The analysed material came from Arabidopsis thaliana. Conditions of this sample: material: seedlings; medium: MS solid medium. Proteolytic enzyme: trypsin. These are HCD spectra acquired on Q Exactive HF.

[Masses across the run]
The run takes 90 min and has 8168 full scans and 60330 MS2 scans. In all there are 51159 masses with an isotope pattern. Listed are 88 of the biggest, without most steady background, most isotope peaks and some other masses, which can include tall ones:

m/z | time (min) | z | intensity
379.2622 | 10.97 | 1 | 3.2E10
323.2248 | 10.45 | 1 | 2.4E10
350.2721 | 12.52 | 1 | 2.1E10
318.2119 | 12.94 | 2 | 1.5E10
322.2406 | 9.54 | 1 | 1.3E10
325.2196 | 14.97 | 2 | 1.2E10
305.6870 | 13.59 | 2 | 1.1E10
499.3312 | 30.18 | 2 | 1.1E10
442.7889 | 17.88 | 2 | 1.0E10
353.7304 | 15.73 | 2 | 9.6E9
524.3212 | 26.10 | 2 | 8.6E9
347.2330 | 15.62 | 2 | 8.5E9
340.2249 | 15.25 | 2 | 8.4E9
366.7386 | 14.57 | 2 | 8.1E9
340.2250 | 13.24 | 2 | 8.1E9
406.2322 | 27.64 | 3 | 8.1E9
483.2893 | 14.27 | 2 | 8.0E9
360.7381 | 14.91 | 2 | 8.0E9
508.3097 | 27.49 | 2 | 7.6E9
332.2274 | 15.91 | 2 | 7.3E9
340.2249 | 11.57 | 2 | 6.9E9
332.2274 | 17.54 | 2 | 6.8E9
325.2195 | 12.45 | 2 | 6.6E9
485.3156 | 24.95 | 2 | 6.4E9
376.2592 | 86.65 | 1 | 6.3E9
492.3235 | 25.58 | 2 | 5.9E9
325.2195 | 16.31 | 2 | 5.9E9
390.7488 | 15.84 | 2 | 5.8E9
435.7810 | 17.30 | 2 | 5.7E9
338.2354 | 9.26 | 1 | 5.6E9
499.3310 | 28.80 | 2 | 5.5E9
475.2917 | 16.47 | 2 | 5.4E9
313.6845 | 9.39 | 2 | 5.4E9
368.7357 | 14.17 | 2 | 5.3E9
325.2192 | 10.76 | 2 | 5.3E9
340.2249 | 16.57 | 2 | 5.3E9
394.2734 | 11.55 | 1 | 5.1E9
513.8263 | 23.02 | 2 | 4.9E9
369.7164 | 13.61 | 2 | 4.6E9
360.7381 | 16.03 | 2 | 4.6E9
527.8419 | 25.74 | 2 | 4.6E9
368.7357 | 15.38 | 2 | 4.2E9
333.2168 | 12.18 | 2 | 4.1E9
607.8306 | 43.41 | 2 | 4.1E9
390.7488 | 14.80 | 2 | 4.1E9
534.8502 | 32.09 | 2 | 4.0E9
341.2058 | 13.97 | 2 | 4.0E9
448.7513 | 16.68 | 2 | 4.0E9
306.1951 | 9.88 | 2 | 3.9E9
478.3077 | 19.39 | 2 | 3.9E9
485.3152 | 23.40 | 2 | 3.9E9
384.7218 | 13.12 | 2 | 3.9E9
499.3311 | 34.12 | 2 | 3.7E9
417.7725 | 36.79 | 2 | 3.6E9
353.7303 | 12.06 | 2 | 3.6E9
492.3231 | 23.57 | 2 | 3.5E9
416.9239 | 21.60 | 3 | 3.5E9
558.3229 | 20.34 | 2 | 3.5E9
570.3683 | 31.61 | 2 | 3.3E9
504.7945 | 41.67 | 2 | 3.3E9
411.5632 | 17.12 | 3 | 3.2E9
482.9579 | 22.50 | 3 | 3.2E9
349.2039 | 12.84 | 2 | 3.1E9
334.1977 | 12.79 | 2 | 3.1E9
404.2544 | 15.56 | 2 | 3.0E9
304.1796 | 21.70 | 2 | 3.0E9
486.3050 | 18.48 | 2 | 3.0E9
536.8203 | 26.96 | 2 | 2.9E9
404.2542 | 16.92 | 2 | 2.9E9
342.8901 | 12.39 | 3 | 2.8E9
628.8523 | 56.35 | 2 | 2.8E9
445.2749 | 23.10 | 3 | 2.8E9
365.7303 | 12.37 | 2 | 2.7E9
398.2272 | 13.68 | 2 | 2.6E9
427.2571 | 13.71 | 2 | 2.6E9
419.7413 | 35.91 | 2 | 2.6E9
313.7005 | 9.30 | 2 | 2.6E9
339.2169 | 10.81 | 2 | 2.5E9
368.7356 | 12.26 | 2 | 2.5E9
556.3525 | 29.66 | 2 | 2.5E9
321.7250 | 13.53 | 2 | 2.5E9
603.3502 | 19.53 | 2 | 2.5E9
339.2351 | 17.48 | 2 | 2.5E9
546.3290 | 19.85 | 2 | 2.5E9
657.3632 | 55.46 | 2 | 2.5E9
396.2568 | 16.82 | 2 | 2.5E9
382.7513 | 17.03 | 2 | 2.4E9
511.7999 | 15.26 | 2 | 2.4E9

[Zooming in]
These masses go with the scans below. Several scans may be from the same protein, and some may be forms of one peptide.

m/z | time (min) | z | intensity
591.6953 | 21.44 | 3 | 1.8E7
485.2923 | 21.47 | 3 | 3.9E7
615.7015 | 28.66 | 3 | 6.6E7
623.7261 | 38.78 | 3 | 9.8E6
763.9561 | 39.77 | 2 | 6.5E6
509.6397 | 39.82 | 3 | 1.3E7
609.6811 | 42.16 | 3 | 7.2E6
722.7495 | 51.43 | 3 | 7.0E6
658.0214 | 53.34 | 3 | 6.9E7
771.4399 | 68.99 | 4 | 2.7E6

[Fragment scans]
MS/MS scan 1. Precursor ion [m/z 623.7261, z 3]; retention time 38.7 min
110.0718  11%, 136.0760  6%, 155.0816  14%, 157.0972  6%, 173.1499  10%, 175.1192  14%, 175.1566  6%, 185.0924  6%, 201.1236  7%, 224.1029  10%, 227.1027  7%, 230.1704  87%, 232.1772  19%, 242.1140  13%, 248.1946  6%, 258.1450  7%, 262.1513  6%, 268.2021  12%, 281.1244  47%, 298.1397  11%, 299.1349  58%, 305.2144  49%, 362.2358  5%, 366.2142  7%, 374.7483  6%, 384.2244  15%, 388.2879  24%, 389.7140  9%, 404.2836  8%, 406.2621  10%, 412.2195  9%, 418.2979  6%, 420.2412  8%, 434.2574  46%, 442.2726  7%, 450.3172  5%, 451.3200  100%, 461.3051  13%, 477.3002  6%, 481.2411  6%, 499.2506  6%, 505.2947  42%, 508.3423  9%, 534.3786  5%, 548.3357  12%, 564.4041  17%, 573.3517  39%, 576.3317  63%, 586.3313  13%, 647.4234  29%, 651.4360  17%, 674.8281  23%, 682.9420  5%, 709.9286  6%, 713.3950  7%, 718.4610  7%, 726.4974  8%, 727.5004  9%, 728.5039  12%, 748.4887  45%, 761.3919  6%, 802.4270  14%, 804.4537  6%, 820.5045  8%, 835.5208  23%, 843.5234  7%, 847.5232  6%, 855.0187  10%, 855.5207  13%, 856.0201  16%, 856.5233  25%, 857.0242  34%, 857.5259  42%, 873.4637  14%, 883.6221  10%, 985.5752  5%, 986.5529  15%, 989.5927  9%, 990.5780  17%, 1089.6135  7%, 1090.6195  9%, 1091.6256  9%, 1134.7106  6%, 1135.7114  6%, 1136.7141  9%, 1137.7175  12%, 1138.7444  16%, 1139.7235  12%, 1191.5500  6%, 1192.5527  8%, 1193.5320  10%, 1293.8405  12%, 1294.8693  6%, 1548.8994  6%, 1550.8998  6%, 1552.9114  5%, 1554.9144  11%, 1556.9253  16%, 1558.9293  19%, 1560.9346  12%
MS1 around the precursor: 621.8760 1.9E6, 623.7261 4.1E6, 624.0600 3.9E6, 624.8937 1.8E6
Rank 1: (tmtpro)-EAAPEAIK(tmtpro)K(tmtpro)
Confidence: 0.99
Source protein: GLABROUS1 enhancer-binding protein-like (GEBPL, Q9SB42)
Assignments: y1 at 451.32, b3 at 576.33, cleaved tag at 305.21, b1 at 434.26, b2 at 505.29, y6 2+ at 647.42, b7 at 986.55, b6 at 873.46, b5 at 802.43, y6 at 1293.84, a3 at 548.34, APE internal at 298.14, a1 at 406.26, y2 at 883.62, PEAIK(tmtpro) internal at 843.52, y8 2+ at 718.46, b8 2+ at 709.93, a2 at 477.30, y7 2+ at 682.94, y4 2+ at 534.38

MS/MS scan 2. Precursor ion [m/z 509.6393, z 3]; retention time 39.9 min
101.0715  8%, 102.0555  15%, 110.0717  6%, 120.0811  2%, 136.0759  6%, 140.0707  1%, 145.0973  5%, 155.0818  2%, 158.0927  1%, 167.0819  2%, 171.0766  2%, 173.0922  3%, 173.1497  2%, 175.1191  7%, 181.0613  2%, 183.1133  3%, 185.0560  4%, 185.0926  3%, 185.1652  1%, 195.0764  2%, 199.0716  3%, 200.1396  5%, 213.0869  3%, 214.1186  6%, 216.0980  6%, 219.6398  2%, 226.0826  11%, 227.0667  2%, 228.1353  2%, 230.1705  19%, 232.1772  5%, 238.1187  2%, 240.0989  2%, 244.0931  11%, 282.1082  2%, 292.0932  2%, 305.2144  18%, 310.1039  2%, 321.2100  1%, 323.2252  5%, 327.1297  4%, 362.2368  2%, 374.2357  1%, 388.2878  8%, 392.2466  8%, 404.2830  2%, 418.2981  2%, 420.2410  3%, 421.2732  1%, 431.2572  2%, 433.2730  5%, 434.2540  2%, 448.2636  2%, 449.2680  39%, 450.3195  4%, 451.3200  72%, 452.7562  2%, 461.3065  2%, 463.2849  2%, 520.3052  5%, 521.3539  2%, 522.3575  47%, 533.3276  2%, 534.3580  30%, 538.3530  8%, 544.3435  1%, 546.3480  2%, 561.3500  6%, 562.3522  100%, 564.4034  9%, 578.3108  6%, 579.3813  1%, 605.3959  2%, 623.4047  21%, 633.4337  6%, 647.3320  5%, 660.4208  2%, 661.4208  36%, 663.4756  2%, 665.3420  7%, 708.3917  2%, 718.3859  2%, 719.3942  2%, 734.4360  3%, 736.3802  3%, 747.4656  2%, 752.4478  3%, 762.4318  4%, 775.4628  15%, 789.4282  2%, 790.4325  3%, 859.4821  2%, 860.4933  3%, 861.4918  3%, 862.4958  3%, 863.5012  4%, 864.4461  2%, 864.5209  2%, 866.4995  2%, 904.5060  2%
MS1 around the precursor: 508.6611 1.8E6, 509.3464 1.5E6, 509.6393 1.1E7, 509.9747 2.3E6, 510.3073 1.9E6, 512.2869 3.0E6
Rank 1: (tmtpro)-SGLVNETAK(tmtpro)
Confidence: 0.99
Source protein: GLABROUS1 enhancer-binding protein-like (GEBPL, Q9SB42)
Assignments: b3 at 562.35, y1 at 451.32, y2 at 522.36, b2 at 449.27, b4 at 661.42, a3 at 534.36, y3 at 623.40, cleaved tag at 305.21, Imm-E at 102.06, b5 at 775.46, NE-H2O internal at 226.08, NE internal at 244.09, b1 at 392.25, VN internal at 214.12, NE-CO internal at 216.10, TA-CO internal at 145.10, y4 at 752.45, TA internal at 173.09, y4-H2O at 734.44, b2-H2O at 431.26, y3-H2O at 605.40, b6 at 904.51, TA-H2O internal at 155.08, a5 at 747.47, a2 at 421.27, b3-H2O at 544.34

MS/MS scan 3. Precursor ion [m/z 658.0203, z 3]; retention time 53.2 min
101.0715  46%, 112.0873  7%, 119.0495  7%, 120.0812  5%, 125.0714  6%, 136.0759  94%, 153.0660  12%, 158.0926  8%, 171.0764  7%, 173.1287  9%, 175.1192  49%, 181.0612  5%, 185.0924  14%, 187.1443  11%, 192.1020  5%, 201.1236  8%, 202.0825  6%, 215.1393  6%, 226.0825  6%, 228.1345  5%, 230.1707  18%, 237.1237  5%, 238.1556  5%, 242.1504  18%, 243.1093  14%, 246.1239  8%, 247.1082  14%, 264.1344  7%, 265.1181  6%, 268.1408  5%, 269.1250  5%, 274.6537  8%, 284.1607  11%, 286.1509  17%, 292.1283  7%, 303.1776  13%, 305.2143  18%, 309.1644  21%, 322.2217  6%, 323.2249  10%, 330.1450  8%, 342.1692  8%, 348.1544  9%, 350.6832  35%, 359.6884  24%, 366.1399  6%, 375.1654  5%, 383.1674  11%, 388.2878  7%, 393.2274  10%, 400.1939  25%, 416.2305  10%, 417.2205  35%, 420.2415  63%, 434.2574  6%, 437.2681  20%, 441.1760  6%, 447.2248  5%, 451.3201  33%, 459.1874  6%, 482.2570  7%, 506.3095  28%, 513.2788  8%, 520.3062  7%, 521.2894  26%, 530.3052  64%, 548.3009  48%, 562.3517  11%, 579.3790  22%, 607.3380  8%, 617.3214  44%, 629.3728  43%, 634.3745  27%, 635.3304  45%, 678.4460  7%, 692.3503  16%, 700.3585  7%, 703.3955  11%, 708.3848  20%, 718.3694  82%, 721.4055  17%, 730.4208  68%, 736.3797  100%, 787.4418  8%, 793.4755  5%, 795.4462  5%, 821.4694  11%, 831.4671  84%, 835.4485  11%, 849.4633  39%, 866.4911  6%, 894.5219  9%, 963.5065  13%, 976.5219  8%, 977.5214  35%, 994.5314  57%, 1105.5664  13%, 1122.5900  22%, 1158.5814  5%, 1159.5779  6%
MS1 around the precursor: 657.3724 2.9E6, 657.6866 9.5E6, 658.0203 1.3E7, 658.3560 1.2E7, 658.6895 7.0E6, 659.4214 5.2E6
Rank 1: unknown

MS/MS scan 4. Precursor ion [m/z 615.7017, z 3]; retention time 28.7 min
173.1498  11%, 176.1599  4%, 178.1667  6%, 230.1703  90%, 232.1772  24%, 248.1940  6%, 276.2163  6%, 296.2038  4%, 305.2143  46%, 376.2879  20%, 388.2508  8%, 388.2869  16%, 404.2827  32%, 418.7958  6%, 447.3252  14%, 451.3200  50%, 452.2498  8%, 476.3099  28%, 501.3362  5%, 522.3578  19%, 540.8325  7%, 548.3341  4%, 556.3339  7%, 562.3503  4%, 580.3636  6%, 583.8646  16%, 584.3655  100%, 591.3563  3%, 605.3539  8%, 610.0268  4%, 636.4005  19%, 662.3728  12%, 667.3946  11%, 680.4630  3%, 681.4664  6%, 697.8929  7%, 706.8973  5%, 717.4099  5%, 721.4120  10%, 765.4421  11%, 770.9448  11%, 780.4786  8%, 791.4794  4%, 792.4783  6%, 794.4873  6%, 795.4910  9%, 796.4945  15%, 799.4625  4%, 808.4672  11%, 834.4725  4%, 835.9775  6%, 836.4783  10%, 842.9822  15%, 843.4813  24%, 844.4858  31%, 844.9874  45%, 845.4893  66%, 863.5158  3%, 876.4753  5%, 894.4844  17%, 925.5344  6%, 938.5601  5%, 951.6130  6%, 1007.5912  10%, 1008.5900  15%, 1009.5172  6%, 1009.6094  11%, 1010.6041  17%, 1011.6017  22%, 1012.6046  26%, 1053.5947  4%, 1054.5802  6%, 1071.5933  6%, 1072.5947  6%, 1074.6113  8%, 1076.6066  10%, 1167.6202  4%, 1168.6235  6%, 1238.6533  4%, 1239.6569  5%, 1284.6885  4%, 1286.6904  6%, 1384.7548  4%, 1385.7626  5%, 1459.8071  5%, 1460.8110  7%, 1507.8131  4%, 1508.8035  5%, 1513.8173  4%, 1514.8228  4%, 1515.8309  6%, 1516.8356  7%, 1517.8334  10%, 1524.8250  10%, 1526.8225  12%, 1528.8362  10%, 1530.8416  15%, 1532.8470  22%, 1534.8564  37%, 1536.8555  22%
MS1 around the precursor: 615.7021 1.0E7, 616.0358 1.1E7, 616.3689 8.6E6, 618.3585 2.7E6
Rank 1: (tmtpro)-VK(tmtpro)DEENAK(tmtpro)
Confidence: 0.99
Source protein: Uncharacterized protein AT4g35360 (F23E12.80, O65492)
Assignments: y1 at 451.32, cleaved tag at 305.21, b1 at 404.28, b3 2+ at 476.31, a1 at 376.29, y2 at 522.36, y3 at 636.40, y5 at 894.48, b6 2+ at 662.37, y4 at 765.44, y7 2+ at 721.41, b5 2+ at 605.35, b4 2+ at 540.83, b7 2+ at 697.89, y6 at 1009.52, b3 at 951.61, b2 2+ at 418.80, y5-H2O at 876.48, prec-NH3 3+ at 610.03

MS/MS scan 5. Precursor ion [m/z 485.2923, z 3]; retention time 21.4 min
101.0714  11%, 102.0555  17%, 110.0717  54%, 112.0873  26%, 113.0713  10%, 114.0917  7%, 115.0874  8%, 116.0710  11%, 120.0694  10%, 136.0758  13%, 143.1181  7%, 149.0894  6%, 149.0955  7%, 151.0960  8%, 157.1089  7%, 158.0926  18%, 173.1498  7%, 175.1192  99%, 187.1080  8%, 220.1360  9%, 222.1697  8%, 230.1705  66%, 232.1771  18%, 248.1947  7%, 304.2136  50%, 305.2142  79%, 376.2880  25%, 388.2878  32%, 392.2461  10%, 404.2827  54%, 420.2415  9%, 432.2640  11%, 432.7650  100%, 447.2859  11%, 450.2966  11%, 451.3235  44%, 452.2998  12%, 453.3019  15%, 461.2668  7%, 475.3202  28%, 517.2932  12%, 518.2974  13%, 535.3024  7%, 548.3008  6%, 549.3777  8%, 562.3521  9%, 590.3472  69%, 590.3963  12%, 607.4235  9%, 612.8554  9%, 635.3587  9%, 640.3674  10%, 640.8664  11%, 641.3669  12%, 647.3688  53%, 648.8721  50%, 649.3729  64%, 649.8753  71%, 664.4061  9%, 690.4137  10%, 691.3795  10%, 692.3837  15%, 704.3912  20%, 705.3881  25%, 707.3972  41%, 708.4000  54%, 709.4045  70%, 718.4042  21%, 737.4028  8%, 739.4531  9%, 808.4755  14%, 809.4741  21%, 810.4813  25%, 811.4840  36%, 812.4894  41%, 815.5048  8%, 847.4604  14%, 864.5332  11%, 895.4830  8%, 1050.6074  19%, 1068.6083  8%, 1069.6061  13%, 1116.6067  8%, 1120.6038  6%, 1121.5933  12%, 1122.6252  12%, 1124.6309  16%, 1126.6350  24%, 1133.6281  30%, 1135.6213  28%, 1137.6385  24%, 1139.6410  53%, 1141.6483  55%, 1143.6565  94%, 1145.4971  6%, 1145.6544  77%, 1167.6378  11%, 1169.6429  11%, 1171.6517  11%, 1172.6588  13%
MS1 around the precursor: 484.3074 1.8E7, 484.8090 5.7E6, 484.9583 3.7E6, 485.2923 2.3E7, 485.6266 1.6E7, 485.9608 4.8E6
Rank 1: (tmtpro)-VADGAEK(tmtpro)R
Confidence: 0.99
Source protein: GLABROUS1 enhancer-binding protein-like (GEBPL, Q9SB42)
Assignments: y5 2+ at 432.77, y1 at 175.12, cleaved tag at 305.21, b3 at 590.35, b1 at 404.28, b4 at 647.37, y2 2+ at 304.21, b2 at 475.32, Imm-R-NH3 at 112.09, a1 at 376.29, b5 at 718.40, y1-NH3 at 158.09, Imm-E at 102.06, y2-NH3 at 590.40, a5 at 690.41, y2 at 607.42, a3 at 562.35, y1-H2O at 157.11

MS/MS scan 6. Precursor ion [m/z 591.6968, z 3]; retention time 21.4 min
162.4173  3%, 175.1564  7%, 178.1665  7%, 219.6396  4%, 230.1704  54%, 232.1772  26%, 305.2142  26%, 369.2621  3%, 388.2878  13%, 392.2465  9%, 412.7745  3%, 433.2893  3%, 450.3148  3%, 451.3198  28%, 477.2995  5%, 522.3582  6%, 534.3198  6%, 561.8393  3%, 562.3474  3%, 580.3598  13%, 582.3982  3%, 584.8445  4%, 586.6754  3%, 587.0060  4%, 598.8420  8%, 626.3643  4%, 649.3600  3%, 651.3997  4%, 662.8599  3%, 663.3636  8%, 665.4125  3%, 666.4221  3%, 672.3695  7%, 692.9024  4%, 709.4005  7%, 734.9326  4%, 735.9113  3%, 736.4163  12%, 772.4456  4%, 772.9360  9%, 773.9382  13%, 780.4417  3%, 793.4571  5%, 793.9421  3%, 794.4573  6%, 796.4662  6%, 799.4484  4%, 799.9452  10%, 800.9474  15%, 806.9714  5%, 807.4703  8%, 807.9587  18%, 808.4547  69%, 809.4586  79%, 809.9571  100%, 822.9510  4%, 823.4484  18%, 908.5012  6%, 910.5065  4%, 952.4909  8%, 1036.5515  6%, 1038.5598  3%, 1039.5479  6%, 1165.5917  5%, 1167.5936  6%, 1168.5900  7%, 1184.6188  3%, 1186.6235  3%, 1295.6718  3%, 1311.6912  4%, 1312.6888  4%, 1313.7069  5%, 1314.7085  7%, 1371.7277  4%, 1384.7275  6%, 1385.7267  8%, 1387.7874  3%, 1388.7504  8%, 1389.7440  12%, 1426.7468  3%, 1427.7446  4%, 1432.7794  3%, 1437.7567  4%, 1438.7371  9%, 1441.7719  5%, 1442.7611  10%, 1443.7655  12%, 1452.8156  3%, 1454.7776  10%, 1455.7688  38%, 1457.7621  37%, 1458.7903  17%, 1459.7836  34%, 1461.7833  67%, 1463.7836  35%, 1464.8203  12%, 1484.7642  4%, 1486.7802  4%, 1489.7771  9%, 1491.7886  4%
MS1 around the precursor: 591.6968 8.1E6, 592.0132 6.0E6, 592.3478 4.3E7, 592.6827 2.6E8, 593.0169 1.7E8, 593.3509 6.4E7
Rank 1: (tmtpro)-K(tmtpro)QQEEAK(tmtpro)
Confidence: 0.90
Source protein: GLABROUS1 enhancer-binding protein-like (GEBPL, Q9SB42)
Assignments: y1 at 451.32, cleaved tag at 305.21, y2 at 522.36, y5 at 908.50, y6 at 1036.55, y3 at 651.40, b5 2+ at 626.36, b1 2+ at 369.26, b4 2+ at 561.84, b2 2+ at 433.29, y4 at 780.44

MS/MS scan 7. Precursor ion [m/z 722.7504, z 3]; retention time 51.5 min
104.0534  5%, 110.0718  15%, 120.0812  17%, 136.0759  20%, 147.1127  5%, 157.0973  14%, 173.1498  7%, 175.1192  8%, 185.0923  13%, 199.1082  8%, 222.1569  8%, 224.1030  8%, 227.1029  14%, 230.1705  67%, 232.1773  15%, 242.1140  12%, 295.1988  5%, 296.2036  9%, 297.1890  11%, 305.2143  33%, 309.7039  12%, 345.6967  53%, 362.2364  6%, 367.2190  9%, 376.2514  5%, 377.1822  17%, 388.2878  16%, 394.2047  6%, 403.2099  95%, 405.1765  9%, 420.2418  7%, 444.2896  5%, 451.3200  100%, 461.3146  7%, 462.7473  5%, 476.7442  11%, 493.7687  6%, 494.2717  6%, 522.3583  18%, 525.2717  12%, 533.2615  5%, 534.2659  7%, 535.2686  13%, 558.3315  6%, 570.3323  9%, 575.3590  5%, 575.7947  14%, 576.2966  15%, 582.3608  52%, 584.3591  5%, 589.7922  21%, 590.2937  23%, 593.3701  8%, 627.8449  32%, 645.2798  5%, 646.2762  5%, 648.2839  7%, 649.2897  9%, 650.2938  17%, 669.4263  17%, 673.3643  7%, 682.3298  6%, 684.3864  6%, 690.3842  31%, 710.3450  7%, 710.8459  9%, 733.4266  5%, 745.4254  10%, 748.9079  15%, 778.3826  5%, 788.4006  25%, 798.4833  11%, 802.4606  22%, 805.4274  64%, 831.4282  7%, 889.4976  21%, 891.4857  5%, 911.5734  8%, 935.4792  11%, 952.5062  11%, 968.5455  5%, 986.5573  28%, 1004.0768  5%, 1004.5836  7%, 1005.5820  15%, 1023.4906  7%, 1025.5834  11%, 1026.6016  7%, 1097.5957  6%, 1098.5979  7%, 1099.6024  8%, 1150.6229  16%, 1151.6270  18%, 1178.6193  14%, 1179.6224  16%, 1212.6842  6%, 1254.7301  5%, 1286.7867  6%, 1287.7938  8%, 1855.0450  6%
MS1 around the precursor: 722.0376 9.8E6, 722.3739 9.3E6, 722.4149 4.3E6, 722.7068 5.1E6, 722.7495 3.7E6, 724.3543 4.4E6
Rank 1: (tmtpro)-GK(tmtpro)TEDDIEFAK(tmtpro) selected as M+1
Confidence: 0.99
Source protein: GLABROUS1 enhancer-binding protein-like (GEBPL, Q9SB42)
Assignments: y1 at 451.32, cleaved tag at 305.21, b6 2+ at 627.84, y2 at 522.36, Imm-F at 120.08, y3 at 669.43, b8 2+ at 748.91, b5 2+ at 570.33, b1 at 362.24, b7 2+ at 684.39

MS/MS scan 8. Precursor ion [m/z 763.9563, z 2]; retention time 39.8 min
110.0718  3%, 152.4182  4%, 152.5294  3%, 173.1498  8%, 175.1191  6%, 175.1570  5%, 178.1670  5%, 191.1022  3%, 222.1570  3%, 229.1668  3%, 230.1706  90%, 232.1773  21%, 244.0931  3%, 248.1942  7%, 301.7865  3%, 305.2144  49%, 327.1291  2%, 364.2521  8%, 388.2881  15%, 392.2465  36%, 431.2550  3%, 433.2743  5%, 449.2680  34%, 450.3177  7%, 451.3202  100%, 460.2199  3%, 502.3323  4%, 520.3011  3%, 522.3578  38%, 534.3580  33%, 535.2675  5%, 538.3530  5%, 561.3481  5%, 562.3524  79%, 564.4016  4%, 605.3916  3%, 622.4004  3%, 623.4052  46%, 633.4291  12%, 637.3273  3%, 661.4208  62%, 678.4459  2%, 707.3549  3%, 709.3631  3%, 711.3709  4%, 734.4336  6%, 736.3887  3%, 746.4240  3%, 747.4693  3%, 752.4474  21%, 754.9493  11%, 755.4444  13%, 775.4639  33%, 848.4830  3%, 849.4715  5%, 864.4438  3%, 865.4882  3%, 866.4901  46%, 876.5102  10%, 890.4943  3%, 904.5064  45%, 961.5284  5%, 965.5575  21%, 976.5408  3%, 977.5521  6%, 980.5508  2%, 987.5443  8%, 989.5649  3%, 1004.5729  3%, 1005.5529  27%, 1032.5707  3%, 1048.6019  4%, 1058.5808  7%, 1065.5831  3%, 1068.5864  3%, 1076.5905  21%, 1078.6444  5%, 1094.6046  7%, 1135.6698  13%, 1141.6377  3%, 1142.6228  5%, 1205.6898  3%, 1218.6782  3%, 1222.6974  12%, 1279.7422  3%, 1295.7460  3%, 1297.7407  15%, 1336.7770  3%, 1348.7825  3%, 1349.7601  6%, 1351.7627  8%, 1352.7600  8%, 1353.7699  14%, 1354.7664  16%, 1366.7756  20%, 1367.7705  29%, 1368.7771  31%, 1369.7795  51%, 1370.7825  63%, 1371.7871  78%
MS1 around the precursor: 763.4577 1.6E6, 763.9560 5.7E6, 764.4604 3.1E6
The same neutral mass as scan 2, at another charge and at about the same time. Recurring here: that scan's b3, b4, b5, b6, y1, y2, y3 and y4.
Rank 1: (tmtpro)-SGLVNETAK(tmtpro)
Confidence: 0.99
Source protein: GLABROUS1 enhancer-binding protein-like (GEBPL, Q9SB42)
Assignments: y1 at 451.32, b3 at 562.35, b4 at 661.42, cleaved tag at 305.21, y3 at 623.41, y5 at 866.49, b6 at 904.51, y2 at 522.36, b1 at 392.25, b2 at 449.27, b5 at 775.46, a3 at 534.36, b7 at 1005.55, b8 at 1076.59, y4 at 752.45, y6 at 965.56, prec-NH3 2+ at 755.44, y8 at 1135.67, a4 at 633.43, prec-H2O 2+ at 754.95, a6 at 876.51, a1 at 364.25, b7-H2O at 987.54, b8-H2O at 1058.58, y4-H2O at 734.43, y7 at 1078.64, y5-NH3 at 849.47, a8 at 1048.60, a5 at 747.47, b2-H2O at 431.26, y5-H2O at 848.48, NE internal at 244.09, y3-H2O at 605.39

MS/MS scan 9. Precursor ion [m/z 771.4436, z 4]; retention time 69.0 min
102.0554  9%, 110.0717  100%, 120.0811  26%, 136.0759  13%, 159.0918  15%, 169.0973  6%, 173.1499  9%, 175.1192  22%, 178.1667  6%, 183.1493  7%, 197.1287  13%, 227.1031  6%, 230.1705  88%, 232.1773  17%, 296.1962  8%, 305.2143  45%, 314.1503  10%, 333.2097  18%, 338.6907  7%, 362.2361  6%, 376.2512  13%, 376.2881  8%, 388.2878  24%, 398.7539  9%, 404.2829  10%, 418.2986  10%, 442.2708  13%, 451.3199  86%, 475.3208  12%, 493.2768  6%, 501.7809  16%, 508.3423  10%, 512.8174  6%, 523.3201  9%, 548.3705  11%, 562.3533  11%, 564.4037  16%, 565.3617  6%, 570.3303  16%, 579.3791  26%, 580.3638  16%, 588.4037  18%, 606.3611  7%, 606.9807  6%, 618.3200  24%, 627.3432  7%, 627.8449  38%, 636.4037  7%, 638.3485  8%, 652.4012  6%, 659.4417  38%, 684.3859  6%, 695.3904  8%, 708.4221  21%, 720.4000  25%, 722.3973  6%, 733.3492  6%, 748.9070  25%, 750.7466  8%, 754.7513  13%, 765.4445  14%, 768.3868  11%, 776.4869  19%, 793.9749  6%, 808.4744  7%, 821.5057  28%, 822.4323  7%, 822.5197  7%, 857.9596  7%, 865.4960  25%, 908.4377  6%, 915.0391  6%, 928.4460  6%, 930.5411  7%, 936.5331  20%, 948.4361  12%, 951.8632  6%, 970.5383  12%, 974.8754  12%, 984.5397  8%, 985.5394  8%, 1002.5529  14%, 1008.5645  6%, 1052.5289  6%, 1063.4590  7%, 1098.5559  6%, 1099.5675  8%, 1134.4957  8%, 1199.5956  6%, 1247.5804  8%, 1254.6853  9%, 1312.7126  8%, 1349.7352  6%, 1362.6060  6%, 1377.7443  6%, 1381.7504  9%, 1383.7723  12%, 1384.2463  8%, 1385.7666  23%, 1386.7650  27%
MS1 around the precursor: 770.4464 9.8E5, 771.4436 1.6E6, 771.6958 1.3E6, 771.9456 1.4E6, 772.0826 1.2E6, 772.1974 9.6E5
Rank 1: (tmtpro)-GK(tmtpro)TEDDIEFAK(tmtpro)DLEQK(tmtpro)
Confidence: 0.99
Source protein: GLABROUS1 enhancer-binding protein-like (GEBPL, Q9SB42)
Assignments: y1 at 451.32, cleaved tag at 305.21, b6 2+ at 627.84, y4 at 821.51, Imm-F at 120.08, y2 at 579.38, b8 2+ at 748.91, y3 at 708.42, y5 at 936.53, b5 2+ at 570.33, b12 3+ at 754.75, y2-NH3 at 562.35, Imm-E at 102.06, b6 at 1254.69, b10 2+ at 857.96, b7 2+ at 684.39, y10 2+ at 915.04, b4 2+ at 512.82, y8 2+ at 793.97, b1 at 362.24
Another precursor seems to contribute: (tmtpro)-VM(ox)SPTESFIHGLDEK(tmtpro)/3 at m/z 772.08, with y2 at 580.36, b3 at 638.35, y3 at 695.39, y4 at 808.47, y5 at 865.50, y6 at 1002.55, b7 at 1052.53, b8 at 1199.60, y9 at 1349.74

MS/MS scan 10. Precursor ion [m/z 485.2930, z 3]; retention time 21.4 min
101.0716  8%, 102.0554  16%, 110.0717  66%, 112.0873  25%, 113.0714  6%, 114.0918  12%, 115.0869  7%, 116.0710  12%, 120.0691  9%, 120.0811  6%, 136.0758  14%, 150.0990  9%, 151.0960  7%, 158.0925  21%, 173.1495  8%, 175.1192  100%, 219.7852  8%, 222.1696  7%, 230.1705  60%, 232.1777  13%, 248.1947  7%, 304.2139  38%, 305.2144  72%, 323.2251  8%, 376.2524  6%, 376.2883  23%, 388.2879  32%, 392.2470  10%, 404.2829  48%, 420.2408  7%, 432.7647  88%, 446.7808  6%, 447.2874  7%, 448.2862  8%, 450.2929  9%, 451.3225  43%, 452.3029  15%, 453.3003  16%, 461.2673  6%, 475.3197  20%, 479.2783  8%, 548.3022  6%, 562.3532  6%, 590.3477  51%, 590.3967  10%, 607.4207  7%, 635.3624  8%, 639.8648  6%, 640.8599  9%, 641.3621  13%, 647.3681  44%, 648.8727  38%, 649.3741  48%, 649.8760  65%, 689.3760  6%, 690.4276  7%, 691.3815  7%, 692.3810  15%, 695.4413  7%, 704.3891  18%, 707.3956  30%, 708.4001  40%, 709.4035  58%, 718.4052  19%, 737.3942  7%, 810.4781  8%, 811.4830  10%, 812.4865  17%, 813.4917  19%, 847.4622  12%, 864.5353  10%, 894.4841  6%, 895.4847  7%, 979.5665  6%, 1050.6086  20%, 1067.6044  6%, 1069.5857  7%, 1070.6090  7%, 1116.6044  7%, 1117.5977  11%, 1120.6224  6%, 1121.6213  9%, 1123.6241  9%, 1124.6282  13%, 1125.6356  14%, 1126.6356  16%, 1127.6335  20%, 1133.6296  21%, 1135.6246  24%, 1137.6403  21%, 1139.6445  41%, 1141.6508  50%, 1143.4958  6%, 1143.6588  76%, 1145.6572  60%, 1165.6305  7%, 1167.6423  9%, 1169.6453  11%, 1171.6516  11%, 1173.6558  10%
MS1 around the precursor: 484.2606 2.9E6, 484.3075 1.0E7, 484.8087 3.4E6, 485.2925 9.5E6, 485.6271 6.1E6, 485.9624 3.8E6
Same precursor as scan 5 and at about the same time. Shared peaks include that scan's b2, b3, b4, b5, y1, y2, y2 2+ and y5 2+.
Rank 1: (tmtpro)-VADGAEK(tmtpro)R
Confidence: 0.99
Source protein: GLABROUS1 enhancer-binding protein-like (GEBPL, Q9SB42)
Assignments: y1 at 175.12, y5 2+ at 432.76, cleaved tag at 305.21, b3 at 590.35, b1 at 404.28, b4 at 647.37, y2 2+ at 304.21, Imm-R-NH3 at 112.09, a1 at 376.29, y1-NH3 at 158.09, b2 at 475.32, b5 at 718.41, Imm-E at 102.06, y2-NH3 at 590.40, y2 at 607.42, a3 at 562.35

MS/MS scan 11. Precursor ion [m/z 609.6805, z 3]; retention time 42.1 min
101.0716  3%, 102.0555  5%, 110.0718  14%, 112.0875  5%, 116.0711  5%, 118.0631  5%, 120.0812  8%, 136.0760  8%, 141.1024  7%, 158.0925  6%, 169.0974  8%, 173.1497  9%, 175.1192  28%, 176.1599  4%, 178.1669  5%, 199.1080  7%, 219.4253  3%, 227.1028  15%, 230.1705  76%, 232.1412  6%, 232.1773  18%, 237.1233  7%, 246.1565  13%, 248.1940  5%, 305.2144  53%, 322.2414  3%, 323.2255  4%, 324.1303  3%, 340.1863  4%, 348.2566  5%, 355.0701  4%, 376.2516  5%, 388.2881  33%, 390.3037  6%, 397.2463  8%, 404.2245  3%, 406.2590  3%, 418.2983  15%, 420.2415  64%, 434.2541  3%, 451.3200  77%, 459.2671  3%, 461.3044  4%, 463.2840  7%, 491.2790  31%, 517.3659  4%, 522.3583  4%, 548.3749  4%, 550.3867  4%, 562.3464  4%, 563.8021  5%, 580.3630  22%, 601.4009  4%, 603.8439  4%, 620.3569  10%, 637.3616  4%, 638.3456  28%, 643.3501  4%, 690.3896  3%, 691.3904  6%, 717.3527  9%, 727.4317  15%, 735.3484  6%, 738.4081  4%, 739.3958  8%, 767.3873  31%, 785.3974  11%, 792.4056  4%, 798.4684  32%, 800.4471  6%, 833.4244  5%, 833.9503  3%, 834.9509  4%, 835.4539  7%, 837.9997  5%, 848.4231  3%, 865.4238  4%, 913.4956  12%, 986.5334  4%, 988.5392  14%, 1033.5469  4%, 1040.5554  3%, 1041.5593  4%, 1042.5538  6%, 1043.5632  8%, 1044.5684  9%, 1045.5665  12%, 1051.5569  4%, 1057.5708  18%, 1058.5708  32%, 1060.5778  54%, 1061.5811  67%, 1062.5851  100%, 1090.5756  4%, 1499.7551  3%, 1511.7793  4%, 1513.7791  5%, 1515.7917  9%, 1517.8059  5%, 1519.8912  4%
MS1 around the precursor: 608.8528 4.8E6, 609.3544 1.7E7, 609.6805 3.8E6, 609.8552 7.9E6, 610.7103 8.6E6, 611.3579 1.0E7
Rank 1: no reliable match

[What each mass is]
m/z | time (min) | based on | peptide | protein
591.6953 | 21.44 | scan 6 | (tmtpro)-K(tmtpro)QQEEAK(tmtpro) | GEBPL
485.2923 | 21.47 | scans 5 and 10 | (tmtpro)-VADGAEK(tmtpro)R | GEBPL
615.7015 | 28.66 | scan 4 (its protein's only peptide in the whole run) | (tmtpro)-VK(tmtpro)DEENAK(tmtpro) | F23E12.80 (rests on one peptide)
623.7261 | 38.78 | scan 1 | (tmtpro)-EAAPEAIK(tmtpro)K(tmtpro) | GEBPL
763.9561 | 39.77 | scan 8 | (tmtpro)-SGLVNETAK(tmtpro) | GEBPL
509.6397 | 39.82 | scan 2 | (tmtpro)-SGLVNETAK(tmtpro) | GEBPL
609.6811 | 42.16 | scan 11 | not assigned | -
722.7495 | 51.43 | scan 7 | (tmtpro)-GK(tmtpro)TEDDIEFAK(tmtpro) selected as M+1 | GEBPL
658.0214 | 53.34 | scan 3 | not assigned | -
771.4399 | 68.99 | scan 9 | (tmtpro)-GK(tmtpro)TEDDIEFAK(tmtpro)DLEQK(tmtpro) | GEBPL

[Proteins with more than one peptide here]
- Scans 1, 2, 5, 6, 7, 8, 9 and 10: 6 peptides of GLABROUS1 enhancer-binding protein-like (GEBPL, Q9SB42). These scans cover residues 103-111, 213-228, 272-278, 324-331 and 352-360 of its 368 residues.